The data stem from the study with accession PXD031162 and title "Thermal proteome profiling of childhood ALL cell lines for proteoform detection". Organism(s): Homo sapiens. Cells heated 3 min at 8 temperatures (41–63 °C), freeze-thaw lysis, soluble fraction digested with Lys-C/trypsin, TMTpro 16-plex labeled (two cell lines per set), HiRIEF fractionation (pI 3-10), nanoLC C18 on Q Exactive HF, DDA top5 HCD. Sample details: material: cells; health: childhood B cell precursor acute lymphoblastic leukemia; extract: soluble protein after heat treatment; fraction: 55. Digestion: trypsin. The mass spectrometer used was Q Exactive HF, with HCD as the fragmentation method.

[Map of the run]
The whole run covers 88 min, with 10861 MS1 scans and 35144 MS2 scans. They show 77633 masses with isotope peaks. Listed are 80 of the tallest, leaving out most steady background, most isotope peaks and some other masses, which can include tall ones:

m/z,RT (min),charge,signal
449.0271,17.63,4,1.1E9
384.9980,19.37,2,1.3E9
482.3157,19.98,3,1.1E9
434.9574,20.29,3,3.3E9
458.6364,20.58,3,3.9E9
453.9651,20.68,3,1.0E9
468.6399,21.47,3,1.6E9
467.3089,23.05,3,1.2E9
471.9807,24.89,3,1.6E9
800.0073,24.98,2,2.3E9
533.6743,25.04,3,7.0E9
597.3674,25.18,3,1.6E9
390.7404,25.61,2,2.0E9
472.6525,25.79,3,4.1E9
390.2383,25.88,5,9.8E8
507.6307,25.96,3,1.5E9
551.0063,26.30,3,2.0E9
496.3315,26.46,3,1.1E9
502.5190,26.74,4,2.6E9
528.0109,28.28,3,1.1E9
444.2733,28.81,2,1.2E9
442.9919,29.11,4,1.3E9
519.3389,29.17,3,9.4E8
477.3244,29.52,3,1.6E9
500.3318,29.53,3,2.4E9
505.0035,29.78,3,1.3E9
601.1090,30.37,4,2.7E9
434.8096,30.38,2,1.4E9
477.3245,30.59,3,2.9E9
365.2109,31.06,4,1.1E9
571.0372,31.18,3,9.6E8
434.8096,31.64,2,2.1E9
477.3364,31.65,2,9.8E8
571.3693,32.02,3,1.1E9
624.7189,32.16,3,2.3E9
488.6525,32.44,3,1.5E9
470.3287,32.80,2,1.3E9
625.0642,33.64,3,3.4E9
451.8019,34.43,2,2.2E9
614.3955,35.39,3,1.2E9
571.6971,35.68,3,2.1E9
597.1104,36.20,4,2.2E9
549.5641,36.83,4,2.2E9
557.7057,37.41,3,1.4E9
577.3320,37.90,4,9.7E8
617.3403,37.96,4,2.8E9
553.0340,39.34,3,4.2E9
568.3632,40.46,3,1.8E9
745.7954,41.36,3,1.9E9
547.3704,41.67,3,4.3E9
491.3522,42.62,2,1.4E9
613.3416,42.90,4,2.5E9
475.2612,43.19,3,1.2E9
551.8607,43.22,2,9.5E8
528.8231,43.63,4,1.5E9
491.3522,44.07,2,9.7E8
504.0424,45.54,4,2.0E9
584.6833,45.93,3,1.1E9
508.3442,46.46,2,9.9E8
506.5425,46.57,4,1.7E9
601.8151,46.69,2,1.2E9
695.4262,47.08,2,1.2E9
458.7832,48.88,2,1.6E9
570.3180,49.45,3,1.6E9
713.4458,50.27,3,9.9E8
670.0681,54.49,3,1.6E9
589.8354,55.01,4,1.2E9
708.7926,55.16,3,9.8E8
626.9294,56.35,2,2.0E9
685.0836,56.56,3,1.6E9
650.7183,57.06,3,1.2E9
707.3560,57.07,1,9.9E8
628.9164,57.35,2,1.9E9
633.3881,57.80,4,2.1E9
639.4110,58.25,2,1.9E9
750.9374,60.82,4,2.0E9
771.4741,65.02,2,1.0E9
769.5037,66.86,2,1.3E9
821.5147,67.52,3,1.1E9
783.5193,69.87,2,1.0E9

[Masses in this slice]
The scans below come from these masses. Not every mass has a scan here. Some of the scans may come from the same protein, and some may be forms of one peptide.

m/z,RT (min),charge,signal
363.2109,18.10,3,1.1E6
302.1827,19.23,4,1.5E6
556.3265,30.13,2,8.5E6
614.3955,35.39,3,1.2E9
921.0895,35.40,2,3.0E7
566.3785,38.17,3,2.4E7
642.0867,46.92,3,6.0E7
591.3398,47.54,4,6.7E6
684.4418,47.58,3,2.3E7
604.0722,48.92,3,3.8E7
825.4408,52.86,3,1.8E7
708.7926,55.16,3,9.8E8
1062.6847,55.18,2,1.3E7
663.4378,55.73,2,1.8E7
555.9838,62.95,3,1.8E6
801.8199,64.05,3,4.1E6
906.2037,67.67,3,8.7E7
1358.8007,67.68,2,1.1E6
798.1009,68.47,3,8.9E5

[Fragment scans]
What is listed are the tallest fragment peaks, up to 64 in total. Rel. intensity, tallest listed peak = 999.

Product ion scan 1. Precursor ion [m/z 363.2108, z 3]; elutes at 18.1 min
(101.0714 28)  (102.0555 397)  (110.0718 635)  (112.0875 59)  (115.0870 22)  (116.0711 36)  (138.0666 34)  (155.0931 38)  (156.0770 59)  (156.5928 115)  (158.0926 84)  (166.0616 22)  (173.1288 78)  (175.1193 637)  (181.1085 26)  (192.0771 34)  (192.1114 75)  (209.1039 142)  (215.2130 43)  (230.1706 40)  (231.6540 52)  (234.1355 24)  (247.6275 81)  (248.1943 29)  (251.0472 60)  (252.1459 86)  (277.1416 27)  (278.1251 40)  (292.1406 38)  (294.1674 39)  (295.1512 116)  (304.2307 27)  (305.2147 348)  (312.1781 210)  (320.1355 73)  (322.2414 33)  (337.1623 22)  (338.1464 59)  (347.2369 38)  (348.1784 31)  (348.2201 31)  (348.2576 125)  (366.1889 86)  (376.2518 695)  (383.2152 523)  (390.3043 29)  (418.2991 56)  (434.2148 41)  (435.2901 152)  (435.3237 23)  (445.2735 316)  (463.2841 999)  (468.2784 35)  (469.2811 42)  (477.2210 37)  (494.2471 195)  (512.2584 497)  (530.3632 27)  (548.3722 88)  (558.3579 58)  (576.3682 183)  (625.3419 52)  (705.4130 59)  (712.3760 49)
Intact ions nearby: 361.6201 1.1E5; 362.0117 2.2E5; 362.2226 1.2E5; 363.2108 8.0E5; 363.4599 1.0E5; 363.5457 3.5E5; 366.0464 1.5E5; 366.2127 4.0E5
Sequence: (+304.21)-ASLEAHR, 0.99
Source protein: Serine/threonine-protein phosphatase 6 regulatory subunit 2 (PPP6R2, O75170)
Annotated peaks: 463.2841 b2 | 376.2518 b1 | 175.1193 y1 | 110.0718 imm(H) | 383.2152 y3 | 512.2584 y4 | 102.0555 imm(E) | 305.2147 cleaved tag | 445.2735 b2-18 | 312.1781 y2 | 494.2471 y4-18 | 576.3682 b3 | 435.2901 a2 | 209.1039 int. AH | 348.2576 a1 | 295.1512 y2-17 | 156.5928 y2^2+ | 548.3722 a3 | 366.1889 y3-17 | 158.0926 y1-17 | 247.6275 y4-18^2+ | 192.1114 y3^2+ | 320.1355 int. EAH-18 | 112.0875 imm(R-17) | 338.1464 int. EAH | 705.4130 b4 | 558.3579 b3-18 | 625.3419 y5 | 712.3760 y6 | 294.1674 y2-18 | 348.1784 y6-17^2+ | 181.1085 int. AH-28

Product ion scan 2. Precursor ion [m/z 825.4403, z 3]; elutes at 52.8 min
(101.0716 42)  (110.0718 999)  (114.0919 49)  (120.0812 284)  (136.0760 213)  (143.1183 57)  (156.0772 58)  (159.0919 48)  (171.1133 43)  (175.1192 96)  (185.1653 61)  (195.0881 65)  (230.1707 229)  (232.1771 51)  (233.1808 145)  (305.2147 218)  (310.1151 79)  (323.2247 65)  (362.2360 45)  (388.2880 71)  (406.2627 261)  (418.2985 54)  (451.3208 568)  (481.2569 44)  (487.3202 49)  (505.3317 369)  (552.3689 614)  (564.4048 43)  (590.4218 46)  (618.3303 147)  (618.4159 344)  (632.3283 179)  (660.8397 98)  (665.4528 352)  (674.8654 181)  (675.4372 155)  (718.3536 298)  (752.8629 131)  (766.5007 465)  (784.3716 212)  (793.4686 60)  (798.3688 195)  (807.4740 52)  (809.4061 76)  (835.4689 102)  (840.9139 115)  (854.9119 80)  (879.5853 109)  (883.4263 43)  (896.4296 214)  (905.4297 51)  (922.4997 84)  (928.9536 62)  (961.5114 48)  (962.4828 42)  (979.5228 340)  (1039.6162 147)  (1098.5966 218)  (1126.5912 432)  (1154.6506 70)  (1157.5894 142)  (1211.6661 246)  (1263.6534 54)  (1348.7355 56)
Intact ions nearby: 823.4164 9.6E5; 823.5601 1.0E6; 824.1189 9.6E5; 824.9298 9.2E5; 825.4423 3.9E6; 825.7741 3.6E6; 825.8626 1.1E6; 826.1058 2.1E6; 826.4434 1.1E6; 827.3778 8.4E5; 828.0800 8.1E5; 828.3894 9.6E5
Sequence: (+304.21)-TVIGC(+57.02)SGFHGDC(+57.02)LTLTK(+304.21), 0.99
Source protein: Proteasome subunit beta type-1 (PSMB1, P20618)
Annotated peaks: 110.0718 imm(H) | 552.3689 y2 | 451.3208 y1 | 766.5007 y4 | 1126.5912 b8 | 505.3317 b2 | 665.4528 y3 | 618.4159 b3 | 979.5228 b7 | 718.3536 b11^2+ | 120.0812 imm(F) | 406.2627 b1 | 1211.6661 y8 | 305.2147 cleaved tag | 1098.5966 a8 | 896.4296 b14-18^2+ | 798.3688 b12^2+ | 674.8654 y9^2+ | 632.3283 b9^2+ | 675.4372 b4 | 1039.6162 y6 | 879.5853 y5 | 835.4689 b5 | 660.8397 b10^2+ | 922.4997 b6 | 854.9119 b13^2+ | 310.1151 int. HGD | 1154.6506 y7 | 195.0881 int. HG | 928.9536 y14^2+ | 143.1183 int. IG-28 | 1348.7355 y9 | 1263.6534 b9 | 807.4740 a5 | 905.4297 b14^2+ | 487.3202 b2-18 | 961.5114 b7-18 | 590.4218 a3 | 171.1133 int. IG

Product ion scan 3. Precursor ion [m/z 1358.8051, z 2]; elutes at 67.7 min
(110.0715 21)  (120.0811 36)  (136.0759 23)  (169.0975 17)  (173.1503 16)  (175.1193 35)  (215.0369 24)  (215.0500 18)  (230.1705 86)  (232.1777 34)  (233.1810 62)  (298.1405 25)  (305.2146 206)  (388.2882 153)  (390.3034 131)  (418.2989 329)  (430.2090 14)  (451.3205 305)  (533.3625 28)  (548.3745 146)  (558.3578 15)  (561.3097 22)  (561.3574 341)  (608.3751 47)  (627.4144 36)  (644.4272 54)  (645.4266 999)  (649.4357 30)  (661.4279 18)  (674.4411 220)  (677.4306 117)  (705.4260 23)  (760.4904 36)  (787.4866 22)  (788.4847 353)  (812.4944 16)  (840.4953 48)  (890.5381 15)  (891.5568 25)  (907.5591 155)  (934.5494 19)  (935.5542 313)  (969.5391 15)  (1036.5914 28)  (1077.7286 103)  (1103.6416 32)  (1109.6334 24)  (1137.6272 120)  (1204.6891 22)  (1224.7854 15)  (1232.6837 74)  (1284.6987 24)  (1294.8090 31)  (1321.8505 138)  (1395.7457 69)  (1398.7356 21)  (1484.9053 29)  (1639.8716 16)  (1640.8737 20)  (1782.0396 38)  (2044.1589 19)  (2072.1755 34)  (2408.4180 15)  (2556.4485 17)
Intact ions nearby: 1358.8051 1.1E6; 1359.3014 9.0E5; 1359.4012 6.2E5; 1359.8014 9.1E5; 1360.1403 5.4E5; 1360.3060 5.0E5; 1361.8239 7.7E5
Sequence: (+304.21)-IE(+14.02)INFPAEYPFK(+304.21)PPK(+304.21), 0.90
Source protein: Ubiquitin-conjugating enzyme E2 L3 (UBE2L3, P68036)
Annotated peaks: 645.4266 y3 | 788.4847 b4 | 561.3574 b2 | 418.2989 b1 | 935.5542 b5 | 451.3205 y1 | 674.4411 b3 | 305.2146 cleaved tag | 907.5591 a5 | 548.3745 y2 | 1321.8505 y6 | 390.3034 a1 | 677.4306 int. PFK(+304.21) | 1077.7286 y4 | 1232.6837 b8 | 1395.7457 b9 | 840.4953 int. YPFK(+304.21) | 1782.0396 y10 | 760.4904 a4 | 120.0811 imm(F) | 627.4144 y3-18 | 2072.1755 b12 | 1103.6416 b7 | 1484.9053 y7 | 533.3625 a2 | 1036.5914 b12^2+ | 298.1405 int. PAE | 136.0759 imm(Y) | 1204.6891 a8 | 1640.8737 b11 isotope | 169.0975 int. PA | 1639.8716 b11 | 430.2090 int. NFPA

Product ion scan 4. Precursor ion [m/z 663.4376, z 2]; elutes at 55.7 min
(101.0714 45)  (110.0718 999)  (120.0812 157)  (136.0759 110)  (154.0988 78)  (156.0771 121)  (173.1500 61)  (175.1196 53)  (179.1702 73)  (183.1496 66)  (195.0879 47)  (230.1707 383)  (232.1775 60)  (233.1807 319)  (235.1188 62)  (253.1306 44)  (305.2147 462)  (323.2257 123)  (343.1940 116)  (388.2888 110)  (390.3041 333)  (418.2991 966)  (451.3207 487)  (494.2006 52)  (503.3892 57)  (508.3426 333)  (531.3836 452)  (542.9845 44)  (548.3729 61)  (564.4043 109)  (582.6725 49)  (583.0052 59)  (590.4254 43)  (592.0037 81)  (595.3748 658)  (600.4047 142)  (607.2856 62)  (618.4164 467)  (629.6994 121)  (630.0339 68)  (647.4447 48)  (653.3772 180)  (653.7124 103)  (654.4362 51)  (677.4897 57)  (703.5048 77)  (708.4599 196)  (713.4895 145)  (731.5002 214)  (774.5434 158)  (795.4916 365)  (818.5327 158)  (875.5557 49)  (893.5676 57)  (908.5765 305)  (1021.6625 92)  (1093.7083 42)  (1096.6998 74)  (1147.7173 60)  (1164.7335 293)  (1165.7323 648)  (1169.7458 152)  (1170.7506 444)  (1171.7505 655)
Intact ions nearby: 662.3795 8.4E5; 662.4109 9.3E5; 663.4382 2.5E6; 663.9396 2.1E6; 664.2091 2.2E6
Sequence: (+304.21)-LLSLSGK(+304.21), 0.55; (+304.21)-LLSISGK(+304.21), 0.35
Source protein: Isoleucine--tRNA ligase, cytoplasmic (IARS1, P41252) (or a close relative)
Annotated peaks for the leading candidate: 418.2991 b1 | 595.3748 y3 | 451.3207 y1 | 618.4164 b3 | 305.2147 cleaved tag | 531.3836 b2 | 795.4916 y5 | 390.3041 a1 | 508.3426 y2 | 908.5765 y6 | 731.5002 b4 | 708.4599 y4 | 818.5327 b5 | 713.4895 b4-18 | 600.4047 b3-18 | 703.5048 a4 | 503.3892 a2 | 654.4362 prec-18^2+ | 875.5557 b6 | 590.4254 a3

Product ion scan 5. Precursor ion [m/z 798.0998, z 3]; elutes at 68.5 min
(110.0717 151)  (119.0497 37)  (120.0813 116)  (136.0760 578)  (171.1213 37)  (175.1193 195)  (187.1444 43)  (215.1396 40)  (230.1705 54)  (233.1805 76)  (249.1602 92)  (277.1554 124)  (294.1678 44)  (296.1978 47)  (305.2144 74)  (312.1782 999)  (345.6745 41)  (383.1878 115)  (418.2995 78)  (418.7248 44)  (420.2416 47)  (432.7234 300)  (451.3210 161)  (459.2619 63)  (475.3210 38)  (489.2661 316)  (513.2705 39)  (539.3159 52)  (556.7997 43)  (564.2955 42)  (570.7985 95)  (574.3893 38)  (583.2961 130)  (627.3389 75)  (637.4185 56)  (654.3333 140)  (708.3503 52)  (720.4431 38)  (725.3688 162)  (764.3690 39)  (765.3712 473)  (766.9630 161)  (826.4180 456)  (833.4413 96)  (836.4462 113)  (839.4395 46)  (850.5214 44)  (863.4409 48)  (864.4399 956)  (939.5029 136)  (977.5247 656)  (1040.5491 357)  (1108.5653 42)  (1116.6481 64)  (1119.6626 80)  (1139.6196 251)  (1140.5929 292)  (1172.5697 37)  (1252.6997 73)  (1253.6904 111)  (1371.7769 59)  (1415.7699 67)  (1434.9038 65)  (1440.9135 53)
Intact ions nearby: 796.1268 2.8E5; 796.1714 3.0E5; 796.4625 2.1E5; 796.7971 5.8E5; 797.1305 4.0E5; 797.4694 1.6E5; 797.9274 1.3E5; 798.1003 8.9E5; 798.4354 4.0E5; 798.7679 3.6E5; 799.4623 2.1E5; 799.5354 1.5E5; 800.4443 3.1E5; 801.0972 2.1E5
Sequence: (+304.21)-DGSSGGVIYLVTITAAGVDHR, 0.99
Source protein: Proteasome subunit beta type-9 (PSMB9, P28065)
Annotated peaks: 312.1782 y2 | 864.4399 b7 | 977.5247 b8 | 136.0760 imm(Y) | 765.3712 b6 | 826.4180 y8 | 1040.5491 y10 | 1140.5929 b9 | 1139.6196 y11 | 175.1193 y1 | 725.3688 y7 | 110.0717 imm(H) | 654.3333 y6 | 939.5029 y9 | 583.2961 y5 | 277.1554 int. IY | 836.4462 a7 | 249.1602 int. IY-28 | 305.2144 cleaved tag | 1252.6997 y12 | 1415.7699 y13 | 708.3503 b5 | 420.2416 b1 | 294.1678 y2-18 | 187.1444 int. TI-28 | 564.2955 b3 | 215.1396 int. TI

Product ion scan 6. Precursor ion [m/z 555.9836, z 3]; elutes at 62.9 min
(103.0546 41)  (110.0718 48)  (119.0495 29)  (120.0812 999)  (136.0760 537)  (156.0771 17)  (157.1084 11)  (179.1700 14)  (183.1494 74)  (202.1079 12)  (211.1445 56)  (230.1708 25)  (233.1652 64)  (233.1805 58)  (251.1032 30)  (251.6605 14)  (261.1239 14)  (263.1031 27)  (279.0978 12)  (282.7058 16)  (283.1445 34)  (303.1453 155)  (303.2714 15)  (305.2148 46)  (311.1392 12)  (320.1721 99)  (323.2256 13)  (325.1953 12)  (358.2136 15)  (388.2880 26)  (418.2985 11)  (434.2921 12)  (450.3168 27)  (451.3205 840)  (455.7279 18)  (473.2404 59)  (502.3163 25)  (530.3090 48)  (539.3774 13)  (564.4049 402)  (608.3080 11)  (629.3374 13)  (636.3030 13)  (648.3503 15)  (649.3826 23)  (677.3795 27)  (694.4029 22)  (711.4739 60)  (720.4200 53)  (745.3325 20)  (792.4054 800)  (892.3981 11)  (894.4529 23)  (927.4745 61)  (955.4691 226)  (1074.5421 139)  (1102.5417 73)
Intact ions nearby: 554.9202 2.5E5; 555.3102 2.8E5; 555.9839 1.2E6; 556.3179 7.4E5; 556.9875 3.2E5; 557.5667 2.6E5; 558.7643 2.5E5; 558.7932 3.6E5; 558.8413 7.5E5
Sequence: YRPLFDYFLK(+304.21), 0.99
Source protein: Isoleucine--tRNA ligase, cytoplasmic (IARS1, P41252)
Annotated peaks: 120.0812 imm(F) | 451.3205 y1 | 792.4054 b6 | 136.0760 imm(Y) | 564.4049 y2 | 955.4691 b7 | 303.1453 b2-17 | 1074.5421 a8 | 320.1721 b2 | 183.1494 int. PL-28 | 1102.5417 b8 | 927.4745 a7 | 711.4739 y3 | 473.2404 int. PLFD | 211.1445 int. PL | 530.3090 b4 | 305.2148 cleaved tag | 283.1445 int. YF-28 | 251.1032 int. DY-28 | 677.3795 b5 | 263.1031 int. FD | 502.3163 a4 | 649.3826 a5 | 282.7058 y2^2+ | 358.2136 int. PLF | 636.3030 int. PLFDY | 311.1392 int. YF | 279.0978 int. DY | 434.2921 y1-17

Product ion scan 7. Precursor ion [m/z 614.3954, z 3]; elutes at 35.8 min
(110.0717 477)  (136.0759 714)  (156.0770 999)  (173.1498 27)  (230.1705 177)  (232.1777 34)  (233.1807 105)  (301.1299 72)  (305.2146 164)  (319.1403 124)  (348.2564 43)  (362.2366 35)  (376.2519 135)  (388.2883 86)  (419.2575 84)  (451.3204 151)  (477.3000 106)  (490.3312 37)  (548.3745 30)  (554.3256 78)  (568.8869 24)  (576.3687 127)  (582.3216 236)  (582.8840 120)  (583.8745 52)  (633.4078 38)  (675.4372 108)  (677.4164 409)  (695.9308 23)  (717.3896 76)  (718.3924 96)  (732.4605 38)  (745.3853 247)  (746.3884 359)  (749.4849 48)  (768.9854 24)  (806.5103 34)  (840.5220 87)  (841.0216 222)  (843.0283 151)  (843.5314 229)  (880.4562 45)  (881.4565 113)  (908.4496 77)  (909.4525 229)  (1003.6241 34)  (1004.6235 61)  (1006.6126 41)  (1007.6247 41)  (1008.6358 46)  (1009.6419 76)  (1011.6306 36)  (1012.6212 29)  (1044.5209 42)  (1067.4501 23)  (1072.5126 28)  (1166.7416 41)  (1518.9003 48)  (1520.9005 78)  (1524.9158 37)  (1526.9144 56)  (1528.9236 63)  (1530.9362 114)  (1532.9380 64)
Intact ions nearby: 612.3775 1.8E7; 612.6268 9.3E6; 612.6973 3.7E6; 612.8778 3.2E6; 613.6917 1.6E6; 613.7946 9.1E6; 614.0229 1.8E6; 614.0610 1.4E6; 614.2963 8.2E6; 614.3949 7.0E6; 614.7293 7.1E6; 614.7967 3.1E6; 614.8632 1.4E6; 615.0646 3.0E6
Sequence: (+304.21)-ATVVGK(+304.21)PEK(+304.21), 0.99
Source protein: Haloacid dehalogenase-like hydrolase domain-containing protein 2 (HDHD2, Q9H0R4)
Annotated peaks: 677.4164 y3 | 305.2146 cleaved tag | 451.3204 y1 | 376.2519 b1 | 576.3687 b3 | 582.8840 b6^2+ | 675.4372 b4 | 477.3000 b2 | 583.8745 y5^2+ | 348.2564 a1 | 1166.7416 y5 | 633.4078 y6^2+ | 732.4605 b5 | 548.3745 a3 | 695.9308 b8^2+

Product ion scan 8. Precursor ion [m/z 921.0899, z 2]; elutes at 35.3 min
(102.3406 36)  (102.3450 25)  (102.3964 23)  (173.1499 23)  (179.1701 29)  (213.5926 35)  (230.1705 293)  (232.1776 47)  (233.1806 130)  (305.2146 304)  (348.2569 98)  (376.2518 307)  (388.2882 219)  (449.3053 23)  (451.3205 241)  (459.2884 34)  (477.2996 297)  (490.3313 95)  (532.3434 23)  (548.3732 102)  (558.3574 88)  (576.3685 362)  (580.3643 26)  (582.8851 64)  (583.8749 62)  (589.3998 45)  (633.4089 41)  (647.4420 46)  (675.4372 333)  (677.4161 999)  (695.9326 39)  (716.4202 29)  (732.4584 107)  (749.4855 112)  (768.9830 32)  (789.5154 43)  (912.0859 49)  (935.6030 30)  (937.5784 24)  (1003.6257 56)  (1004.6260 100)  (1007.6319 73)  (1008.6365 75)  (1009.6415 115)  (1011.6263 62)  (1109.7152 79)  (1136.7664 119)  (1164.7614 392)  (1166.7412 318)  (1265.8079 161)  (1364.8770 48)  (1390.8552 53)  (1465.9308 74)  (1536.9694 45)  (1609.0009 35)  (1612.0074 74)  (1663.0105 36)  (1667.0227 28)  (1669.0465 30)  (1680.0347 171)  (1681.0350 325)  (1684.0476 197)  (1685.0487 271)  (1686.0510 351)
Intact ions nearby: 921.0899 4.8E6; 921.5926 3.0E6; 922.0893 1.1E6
Same neutral mass as scan 7, in a different charge state and at about the same time. The peaks in common include scan 7's b5, b6^2+, b8^2+, y1, y3, y5, y5^2+ and y6^2+.
Sequence: (+304.21)-ATVVGK(+304.21)PEK(+304.21), 0.99
Source protein: Haloacid dehalogenase-like hydrolase domain-containing protein 2 (HDHD2, Q9H0R4)
Annotated peaks: 677.4161 y3 | 1164.7614 b6 | 576.3685 b3 | 675.4372 b4 | 1166.7412 y5 | 376.2518 b1 | 305.2146 cleaved tag | 477.2996 b2 | 451.3205 y1 | 1265.8079 y6 | 1136.7664 a6 | 732.4584 b5 | 548.3732 a3 | 348.2569 a1 | 490.3313 int. GK(+304.21) | 558.3574 b3-18 | 1109.7152 y4 | 1465.9308 y8 | 582.8851 b6^2+ | 583.8749 y5^2+ | 1390.8552 b8 | 912.0859 prec-18^2+ | 1364.8770 y7 | 647.4420 a4 | 589.3998 int. VGK(+304.21) | 633.4089 y6^2+ | 695.9326 b8^2+ | 459.2884 b2-18 | 580.3643 y2 | 449.3053 a2

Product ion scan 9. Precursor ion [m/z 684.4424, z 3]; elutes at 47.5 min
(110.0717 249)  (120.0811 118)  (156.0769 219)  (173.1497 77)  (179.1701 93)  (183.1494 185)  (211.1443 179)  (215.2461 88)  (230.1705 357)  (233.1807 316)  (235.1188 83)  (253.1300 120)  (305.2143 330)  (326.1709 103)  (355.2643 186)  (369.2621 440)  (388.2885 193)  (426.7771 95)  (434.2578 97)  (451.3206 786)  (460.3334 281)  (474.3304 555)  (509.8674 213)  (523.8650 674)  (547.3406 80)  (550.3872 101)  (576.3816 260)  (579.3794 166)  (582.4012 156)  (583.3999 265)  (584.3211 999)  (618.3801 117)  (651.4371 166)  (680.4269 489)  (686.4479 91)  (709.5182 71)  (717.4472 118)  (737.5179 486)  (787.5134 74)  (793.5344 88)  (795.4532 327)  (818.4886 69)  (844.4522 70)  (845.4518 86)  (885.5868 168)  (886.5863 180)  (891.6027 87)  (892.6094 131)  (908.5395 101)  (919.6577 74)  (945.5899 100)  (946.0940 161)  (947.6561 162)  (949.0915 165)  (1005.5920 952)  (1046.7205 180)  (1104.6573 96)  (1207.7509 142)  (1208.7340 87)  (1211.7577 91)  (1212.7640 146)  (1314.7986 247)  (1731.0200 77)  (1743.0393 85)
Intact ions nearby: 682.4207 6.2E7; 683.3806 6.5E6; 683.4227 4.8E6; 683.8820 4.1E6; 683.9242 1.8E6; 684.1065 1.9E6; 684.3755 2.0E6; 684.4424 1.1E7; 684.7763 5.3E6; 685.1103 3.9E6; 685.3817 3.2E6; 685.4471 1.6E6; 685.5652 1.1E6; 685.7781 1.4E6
Sequence: (+304.21)-K(+304.21)PIVPLDTQK(+304.21), 0.99
Source protein: M-phase inducer phosphatase 3 (CDC25C, P30307)
Annotated peaks: 1005.5920 y6 | 451.3206 y1 | 523.8650 b4^2+ | 474.3304 b3^2+ | 680.4269 y3 | 737.5179 b1 | 369.2621 b1^2+ | 305.2143 cleaved tag | 795.4532 y4 | 1314.7986 y9 | 183.1494 int. PI-28 | 1046.7205 b4 | 211.1443 int. PI | 579.3794 y2 | 947.6561 b3 | 326.1709 int. PLD | 908.5395 y5 | 1104.6573 y7 | 686.4479 b7^2+ | 919.6577 a3 | 709.5182 a1

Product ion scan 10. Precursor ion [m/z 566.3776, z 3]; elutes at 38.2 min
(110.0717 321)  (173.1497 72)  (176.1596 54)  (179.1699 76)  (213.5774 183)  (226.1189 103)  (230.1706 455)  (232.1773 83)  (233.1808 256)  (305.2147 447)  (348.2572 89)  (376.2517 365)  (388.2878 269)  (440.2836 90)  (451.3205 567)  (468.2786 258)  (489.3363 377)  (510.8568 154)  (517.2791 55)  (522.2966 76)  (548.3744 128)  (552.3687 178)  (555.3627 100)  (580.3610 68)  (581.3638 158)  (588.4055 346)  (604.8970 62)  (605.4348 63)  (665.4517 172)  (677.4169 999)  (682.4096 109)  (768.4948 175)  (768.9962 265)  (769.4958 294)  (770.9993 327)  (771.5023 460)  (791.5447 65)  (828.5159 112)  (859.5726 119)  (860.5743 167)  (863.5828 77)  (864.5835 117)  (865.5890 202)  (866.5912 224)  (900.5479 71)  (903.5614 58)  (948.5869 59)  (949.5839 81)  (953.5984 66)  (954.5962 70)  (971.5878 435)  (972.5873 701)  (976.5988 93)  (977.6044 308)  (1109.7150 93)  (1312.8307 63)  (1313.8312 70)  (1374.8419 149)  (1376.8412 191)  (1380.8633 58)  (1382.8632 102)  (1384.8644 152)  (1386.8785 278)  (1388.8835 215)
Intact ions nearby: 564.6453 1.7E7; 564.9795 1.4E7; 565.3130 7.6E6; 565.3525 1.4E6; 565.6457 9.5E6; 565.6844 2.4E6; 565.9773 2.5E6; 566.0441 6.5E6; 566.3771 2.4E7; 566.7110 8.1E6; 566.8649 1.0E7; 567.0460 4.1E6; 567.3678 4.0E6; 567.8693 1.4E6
Sequence: (+304.21)-ALVK(+304.21)PEK(+304.21), 0.99
Source protein: Programmed cell death protein 5 (PDCD5, O14737)
Annotated peaks: 677.4169 y3 | 451.3205 y1 | 305.2147 cleaved tag | 489.3363 b2 | 376.2517 b1 | 588.4055 b3 | 510.8568 b4^2+ | 555.3627 y4^2+ | 1109.7150 y4 | 348.2572 a1 | 580.3610 y2 | 604.8970 y5^2+

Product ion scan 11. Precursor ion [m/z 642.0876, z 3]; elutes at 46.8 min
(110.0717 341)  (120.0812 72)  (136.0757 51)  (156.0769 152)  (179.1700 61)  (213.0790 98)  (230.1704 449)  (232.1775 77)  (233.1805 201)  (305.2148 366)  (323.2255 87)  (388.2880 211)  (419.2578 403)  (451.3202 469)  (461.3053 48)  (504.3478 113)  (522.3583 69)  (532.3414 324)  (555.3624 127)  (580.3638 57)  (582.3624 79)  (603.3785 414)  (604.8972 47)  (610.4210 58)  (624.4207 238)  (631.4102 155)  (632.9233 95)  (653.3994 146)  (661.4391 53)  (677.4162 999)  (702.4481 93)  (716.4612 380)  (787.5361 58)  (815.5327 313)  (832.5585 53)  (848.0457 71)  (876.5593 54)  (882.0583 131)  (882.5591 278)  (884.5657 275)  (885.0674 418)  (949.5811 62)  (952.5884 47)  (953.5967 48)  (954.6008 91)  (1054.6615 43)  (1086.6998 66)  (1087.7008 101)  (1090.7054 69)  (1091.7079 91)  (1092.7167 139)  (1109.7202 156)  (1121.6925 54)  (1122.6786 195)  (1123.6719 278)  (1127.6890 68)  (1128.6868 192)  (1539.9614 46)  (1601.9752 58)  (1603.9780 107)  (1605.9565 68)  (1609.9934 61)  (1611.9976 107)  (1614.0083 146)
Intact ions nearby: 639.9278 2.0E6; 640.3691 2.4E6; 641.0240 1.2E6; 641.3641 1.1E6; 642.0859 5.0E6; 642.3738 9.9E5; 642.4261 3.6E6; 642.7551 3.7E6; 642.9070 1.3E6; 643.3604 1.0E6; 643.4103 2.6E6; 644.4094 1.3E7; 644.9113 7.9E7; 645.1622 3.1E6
Relative to scan 10, the neutral mass is about 227.13 Da heavier. Recurring here: scan 10's y1, y2, y3, y4, y4^2+ and y5^2+. Moved by the same mass, divided by the ion's charge: that scan's b1 to 603.3785 (b3 here), b2 to 716.4612 (b4 here), b3 to 815.5327 (b5 here), b4^2+ to 624.4207 (b6^2+ here).
Sequence: (+304.21)-NLALVK(+304.21)PEK(+304.21), 0.99
Source protein: Programmed cell death protein 5 (PDCD5, O14737)
Annotated peaks: 677.4162 y3 | 451.3202 y1 | 603.3785 b3 | 419.2578 b1 | 716.4612 b4 | 305.2148 cleaved tag | 532.3414 b2 | 815.5327 b5 | 624.4207 b6^2+ | 1109.7202 y4 | 555.3624 y4^2+ | 504.3478 a2 | 1091.7079 y4-18 | 787.5361 a5 | 580.3638 y2 | 661.4391 y6^2+ | 604.8972 y5^2+

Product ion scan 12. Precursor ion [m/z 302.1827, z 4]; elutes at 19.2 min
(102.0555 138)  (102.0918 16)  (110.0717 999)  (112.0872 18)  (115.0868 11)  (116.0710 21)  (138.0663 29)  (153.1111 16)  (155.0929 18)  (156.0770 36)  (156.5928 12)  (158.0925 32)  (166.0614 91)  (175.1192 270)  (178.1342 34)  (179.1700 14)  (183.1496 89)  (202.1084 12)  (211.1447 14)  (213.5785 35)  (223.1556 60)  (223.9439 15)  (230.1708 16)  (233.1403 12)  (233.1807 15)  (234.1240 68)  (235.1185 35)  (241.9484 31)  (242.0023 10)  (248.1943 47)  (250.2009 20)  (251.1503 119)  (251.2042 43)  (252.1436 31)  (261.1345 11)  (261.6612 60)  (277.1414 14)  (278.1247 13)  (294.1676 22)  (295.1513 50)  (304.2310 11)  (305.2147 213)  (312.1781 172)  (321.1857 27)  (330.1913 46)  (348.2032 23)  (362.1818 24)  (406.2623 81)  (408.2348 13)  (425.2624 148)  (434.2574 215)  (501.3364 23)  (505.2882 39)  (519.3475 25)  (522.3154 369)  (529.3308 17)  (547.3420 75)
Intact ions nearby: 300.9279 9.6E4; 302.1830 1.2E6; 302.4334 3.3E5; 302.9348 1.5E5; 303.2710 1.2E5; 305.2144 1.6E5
Sequence: (+304.21)-ELHPLHR, 0.99
Source protein: Pseudouridylate synthase RPUSD2 (RPUSD2, Q8IZ73)
Annotated peaks: 110.0717 imm(H) | 522.3154 y4 | 175.1192 y1 | 434.2574 b1 | 305.2147 cleaved tag | 312.1781 y2 | 425.2624 y3 | 102.0555 imm(E) | 251.1503 int. LH | 183.1496 int. PL-28 | 406.2623 a1 | 547.3420 b2 | 261.6612 y4^2+ | 223.1556 int. LH-28 | 295.1513 y2-17 | 330.1913 y5^2+ | 505.2882 y4-17 | 235.1185 int. HP | 158.0925 y1-17 | 519.3475 a2 | 348.2032 int. LHP | 294.1676 y2-18 | 112.0872 imm(R-17) | 529.3308 b2-18 | 211.1447 int. PL | 408.2348 y3-17 | 156.5928 y2^2+

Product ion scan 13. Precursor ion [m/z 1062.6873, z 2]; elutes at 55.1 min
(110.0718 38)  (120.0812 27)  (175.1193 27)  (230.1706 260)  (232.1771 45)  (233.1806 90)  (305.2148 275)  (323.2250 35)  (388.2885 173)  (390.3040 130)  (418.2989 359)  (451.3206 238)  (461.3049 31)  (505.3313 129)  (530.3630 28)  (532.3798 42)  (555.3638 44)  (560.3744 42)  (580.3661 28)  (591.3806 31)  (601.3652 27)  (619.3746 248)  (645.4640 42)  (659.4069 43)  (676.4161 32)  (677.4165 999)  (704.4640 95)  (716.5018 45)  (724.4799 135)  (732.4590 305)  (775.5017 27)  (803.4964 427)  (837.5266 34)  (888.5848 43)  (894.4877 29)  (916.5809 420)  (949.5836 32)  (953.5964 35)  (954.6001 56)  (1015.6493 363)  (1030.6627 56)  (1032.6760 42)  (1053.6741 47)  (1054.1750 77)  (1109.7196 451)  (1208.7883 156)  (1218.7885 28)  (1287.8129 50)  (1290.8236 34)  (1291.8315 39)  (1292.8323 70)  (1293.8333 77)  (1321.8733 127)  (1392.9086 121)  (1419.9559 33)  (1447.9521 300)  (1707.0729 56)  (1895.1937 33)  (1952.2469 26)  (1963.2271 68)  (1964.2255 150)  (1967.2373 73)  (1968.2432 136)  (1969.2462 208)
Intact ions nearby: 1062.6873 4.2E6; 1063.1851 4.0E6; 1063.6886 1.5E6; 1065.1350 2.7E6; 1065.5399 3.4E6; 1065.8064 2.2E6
Compared with scan 11, the neutral mass is about 200.12 Da heavier. Shared peaks include scan 11's y1, y2, y3 and y4. Moved by the same mass: scan 11's b1 to 619.3746 (b3 here), b2 to 732.4590 (b4 here), b3 to 803.4964 (b5 here), b4 to 916.5809 (b6 here), b5 to 1015.6493 (b7 here).
Sequence: (+304.21)-LSNLALVK(+304.21)PEK(+304.21), 0.99
Source protein: Programmed cell death protein 5 (PDCD5, O14737)
Annotated peaks: 677.4165 y3 | 1109.7196 y4 | 803.4964 b5 | 916.5809 b6 | 1015.6493 b7 | 418.2989 b1 | 732.4590 b4 | 1447.9521 b8 | 305.2148 cleaved tag | 619.3746 b3 | 451.3206 y1 | 1208.7883 y5 | 724.4799 b8^2+ | 390.3040 a1 | 505.3313 b2 | 1321.8733 y6 | 1392.9086 y7 | 704.4640 a4 | 1054.1750 prec-17^2+ | 1707.0729 y10 | 1053.6741 prec-18^2+ | 716.5018 int. ALVK(+304.21) | 659.4069 y3-18 | 888.5848 a6 | 532.3798 int. VK(+304.21) | 645.4640 int. LVK(+304.21) | 837.5266 b10^2+ | 1419.9559 a8 | 591.3806 a3 | 580.3661 y2 | 530.3630 int. K(+304.21)P | 601.3652 b3-18 | 775.5017 a5

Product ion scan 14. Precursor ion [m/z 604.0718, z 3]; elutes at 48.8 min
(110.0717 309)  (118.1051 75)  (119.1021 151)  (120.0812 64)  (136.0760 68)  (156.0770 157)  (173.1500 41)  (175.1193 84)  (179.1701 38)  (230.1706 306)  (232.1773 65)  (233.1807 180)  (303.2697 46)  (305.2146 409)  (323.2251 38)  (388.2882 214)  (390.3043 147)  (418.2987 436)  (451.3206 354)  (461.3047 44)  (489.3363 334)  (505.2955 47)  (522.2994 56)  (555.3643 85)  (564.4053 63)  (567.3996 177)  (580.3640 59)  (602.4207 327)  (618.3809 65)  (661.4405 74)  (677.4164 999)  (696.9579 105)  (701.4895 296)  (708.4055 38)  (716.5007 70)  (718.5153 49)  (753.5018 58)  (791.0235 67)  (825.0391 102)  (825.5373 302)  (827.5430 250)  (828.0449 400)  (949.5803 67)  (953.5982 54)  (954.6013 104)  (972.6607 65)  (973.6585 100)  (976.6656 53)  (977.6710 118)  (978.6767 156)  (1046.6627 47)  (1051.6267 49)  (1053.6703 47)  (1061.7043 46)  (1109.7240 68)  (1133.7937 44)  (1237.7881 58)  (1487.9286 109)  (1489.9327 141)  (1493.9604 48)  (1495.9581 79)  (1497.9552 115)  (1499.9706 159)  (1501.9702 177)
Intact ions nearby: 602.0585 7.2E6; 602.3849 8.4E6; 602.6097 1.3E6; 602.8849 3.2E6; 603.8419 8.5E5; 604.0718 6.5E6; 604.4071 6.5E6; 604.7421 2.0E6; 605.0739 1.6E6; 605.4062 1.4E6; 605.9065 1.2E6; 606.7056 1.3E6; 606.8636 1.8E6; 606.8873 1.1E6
Against scan 10, this peptide measures about 113.08 Da heavier. Shared peaks include that scan's y1, y2, y3, y4 and y4^2+. Moved by the same mass, divided by the ion's charge: scan 10's b1 to 489.3363 (b2 here), b2 to 602.4207 (b3 here), b3 to 701.4895 (b4 here), b4^2+ to 567.3996 (b5^2+ here), y5^2+ to 661.4405 (y6^2+ here).
Sequence: (+304.21)-LALVK(+304.21)PEK(+304.21), 0.99
Source protein: Programmed cell death protein 5 (PDCD5, O14737)
Annotated peaks: 677.4164 y3 | 418.2987 b1 | 305.2146 cleaved tag | 451.3206 y1 | 489.3363 b2 | 602.4207 b3 | 701.4895 b4 | 567.3996 b5^2+ | 390.3043 a1 | 696.9579 y7^2+ | 555.3643 y4^2+ | 661.4405 y6^2+ | 716.5007 int. ALVK(+304.21) | 1109.7240 y4 | 580.3640 y2 | 1133.7937 b5

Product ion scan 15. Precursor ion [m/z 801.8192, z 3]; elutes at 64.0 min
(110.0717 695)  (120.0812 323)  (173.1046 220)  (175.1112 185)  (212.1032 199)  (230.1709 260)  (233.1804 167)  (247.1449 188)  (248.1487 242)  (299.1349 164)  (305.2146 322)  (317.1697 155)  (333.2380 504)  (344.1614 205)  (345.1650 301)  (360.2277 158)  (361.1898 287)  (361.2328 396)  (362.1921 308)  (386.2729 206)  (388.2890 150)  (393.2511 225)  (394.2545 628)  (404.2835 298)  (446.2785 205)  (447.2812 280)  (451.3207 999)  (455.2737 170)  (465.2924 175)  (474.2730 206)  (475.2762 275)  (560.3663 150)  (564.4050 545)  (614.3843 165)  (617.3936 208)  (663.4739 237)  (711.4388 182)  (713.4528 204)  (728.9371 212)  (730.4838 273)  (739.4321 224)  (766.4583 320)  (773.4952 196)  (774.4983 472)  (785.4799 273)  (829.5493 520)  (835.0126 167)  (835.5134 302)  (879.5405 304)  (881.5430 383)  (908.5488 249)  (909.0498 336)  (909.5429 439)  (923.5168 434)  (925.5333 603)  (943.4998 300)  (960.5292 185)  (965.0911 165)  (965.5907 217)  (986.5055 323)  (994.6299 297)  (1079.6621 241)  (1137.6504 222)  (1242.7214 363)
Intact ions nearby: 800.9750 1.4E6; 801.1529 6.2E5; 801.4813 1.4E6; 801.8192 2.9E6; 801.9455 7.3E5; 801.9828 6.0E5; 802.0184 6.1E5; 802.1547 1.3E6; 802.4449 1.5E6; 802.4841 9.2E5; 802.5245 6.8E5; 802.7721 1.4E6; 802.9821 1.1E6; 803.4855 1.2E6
Sequence: no confident match

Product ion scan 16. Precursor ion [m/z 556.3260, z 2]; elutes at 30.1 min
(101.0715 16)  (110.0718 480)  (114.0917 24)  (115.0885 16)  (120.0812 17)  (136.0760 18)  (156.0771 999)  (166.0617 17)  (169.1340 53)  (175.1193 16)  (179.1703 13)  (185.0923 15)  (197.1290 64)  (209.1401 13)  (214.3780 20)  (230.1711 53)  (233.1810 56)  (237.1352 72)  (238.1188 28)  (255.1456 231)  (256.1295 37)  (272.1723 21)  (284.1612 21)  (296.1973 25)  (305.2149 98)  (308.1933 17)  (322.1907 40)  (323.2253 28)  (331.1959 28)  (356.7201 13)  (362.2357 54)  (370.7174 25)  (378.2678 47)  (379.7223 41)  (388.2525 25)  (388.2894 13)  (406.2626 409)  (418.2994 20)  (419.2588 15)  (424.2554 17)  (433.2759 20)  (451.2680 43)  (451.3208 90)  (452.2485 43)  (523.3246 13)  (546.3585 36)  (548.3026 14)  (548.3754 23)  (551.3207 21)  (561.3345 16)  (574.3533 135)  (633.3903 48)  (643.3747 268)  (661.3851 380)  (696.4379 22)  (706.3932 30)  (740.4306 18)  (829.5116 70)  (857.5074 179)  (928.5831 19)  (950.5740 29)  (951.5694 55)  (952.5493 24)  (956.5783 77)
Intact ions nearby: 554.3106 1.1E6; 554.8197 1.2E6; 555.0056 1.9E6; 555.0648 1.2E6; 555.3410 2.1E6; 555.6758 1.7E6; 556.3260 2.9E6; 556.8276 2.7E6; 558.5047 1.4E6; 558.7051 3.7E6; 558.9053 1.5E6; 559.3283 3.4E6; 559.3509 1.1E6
Sequence: (+304.21)-TPASPVVH, 0.95
Source protein: Heterogeneous nuclear ribonucleoprotein L (HNRNPL, P14866)
Annotated peaks: 156.0771 y1 | 110.0718 imm(H) | 406.2626 b1 | 661.3851 b4 | 643.3747 b4-18 | 255.1456 y2 | 857.5074 b6 | 574.3533 b3 | 305.2149 cleaved tag | 956.5783 b7 | 237.1352 y2-18 | 829.5116 a6 | 197.1290 int. PV | 169.1340 int. PV-28 | 633.3903 a4 | 378.2678 a1 | 451.2680 y4 | 452.2485 int. PASPV | 256.1295 int. PAS | 546.3585 a3 | 706.3932 y7 | 238.1188 int. PAS-18 | 296.1973 int. PVV | 284.1612 int. SPV | 551.3207 int. PASPVV | 928.5831 a7 | 740.4306 b5-18 | 185.0923 int. SP

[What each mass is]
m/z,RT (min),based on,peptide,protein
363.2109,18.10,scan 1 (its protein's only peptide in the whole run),(+304.21)-ASLEAHR,PPP6R2 (rests on one peptide)
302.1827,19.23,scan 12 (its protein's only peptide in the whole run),(+304.21)-ELHPLHR,RPUSD2 (rests on one peptide)
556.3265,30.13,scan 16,(+304.21)-TPASPVVH,HNRNPL
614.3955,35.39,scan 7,(+304.21)-ATVVGK(+304.21)PEK(+304.21),HDHD2
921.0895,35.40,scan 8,(+304.21)-ATVVGK(+304.21)PEK(+304.21),HDHD2
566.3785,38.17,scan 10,(+304.21)-ALVK(+304.21)PEK(+304.21),PDCD5
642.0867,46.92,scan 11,(+304.21)-NLALVK(+304.21)PEK(+304.21),PDCD5
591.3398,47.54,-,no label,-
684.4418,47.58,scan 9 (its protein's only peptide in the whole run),(+304.21)-K(+304.21)PIVPLDTQK(+304.21),CDC25C (rests on one peptide)
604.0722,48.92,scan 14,(+304.21)-LALVK(+304.21)PEK(+304.21),PDCD5
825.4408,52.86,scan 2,(+304.21)-TVIGC(+57.02)SGFHGDC(+57.02)LTLTK(+304.21),PSMB1
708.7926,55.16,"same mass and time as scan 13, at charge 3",(+304.21)-LSNLALVK(+304.21)PEK(+304.21),PDCD5
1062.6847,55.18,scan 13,(+304.21)-LSNLALVK(+304.21)PEK(+304.21),PDCD5
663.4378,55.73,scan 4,(+304.21)-LLSLSGK(+304.21) (I or L uncertain),IARS1 (or a close relative)
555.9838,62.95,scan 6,YRPLFDYFLK(+304.21),IARS1
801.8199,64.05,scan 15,no label,-
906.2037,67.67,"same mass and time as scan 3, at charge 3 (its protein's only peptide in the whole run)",(+304.21)-IE(+14.02)INFPAEYPFK(+304.21)PPK(+304.21),UBE2L3 (rests on one peptide)
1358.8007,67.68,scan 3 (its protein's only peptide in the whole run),(+304.21)-IE(+14.02)INFPAEYPFK(+304.21)PPK(+304.21),UBE2L3 (rests on one peptide)
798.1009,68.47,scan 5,(+304.21)-DGSSGGVIYLVTITAAGVDHR,PSMB9

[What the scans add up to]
- Scans 4 and 6: 2 peptides of Isoleucine--tRNA ligase, cytoplasmic (IARS1, P41252). These scans cover residues 289-298 and 1144-1150 of its 1262 residues. 1 of the peptides could also come from a close relative.
- Scans 10, 11, 13 and 14: 4 peptides of Programmed cell death protein 5 (PDCD5, O14737). These scans cover residues 56-66 of its 125 residues.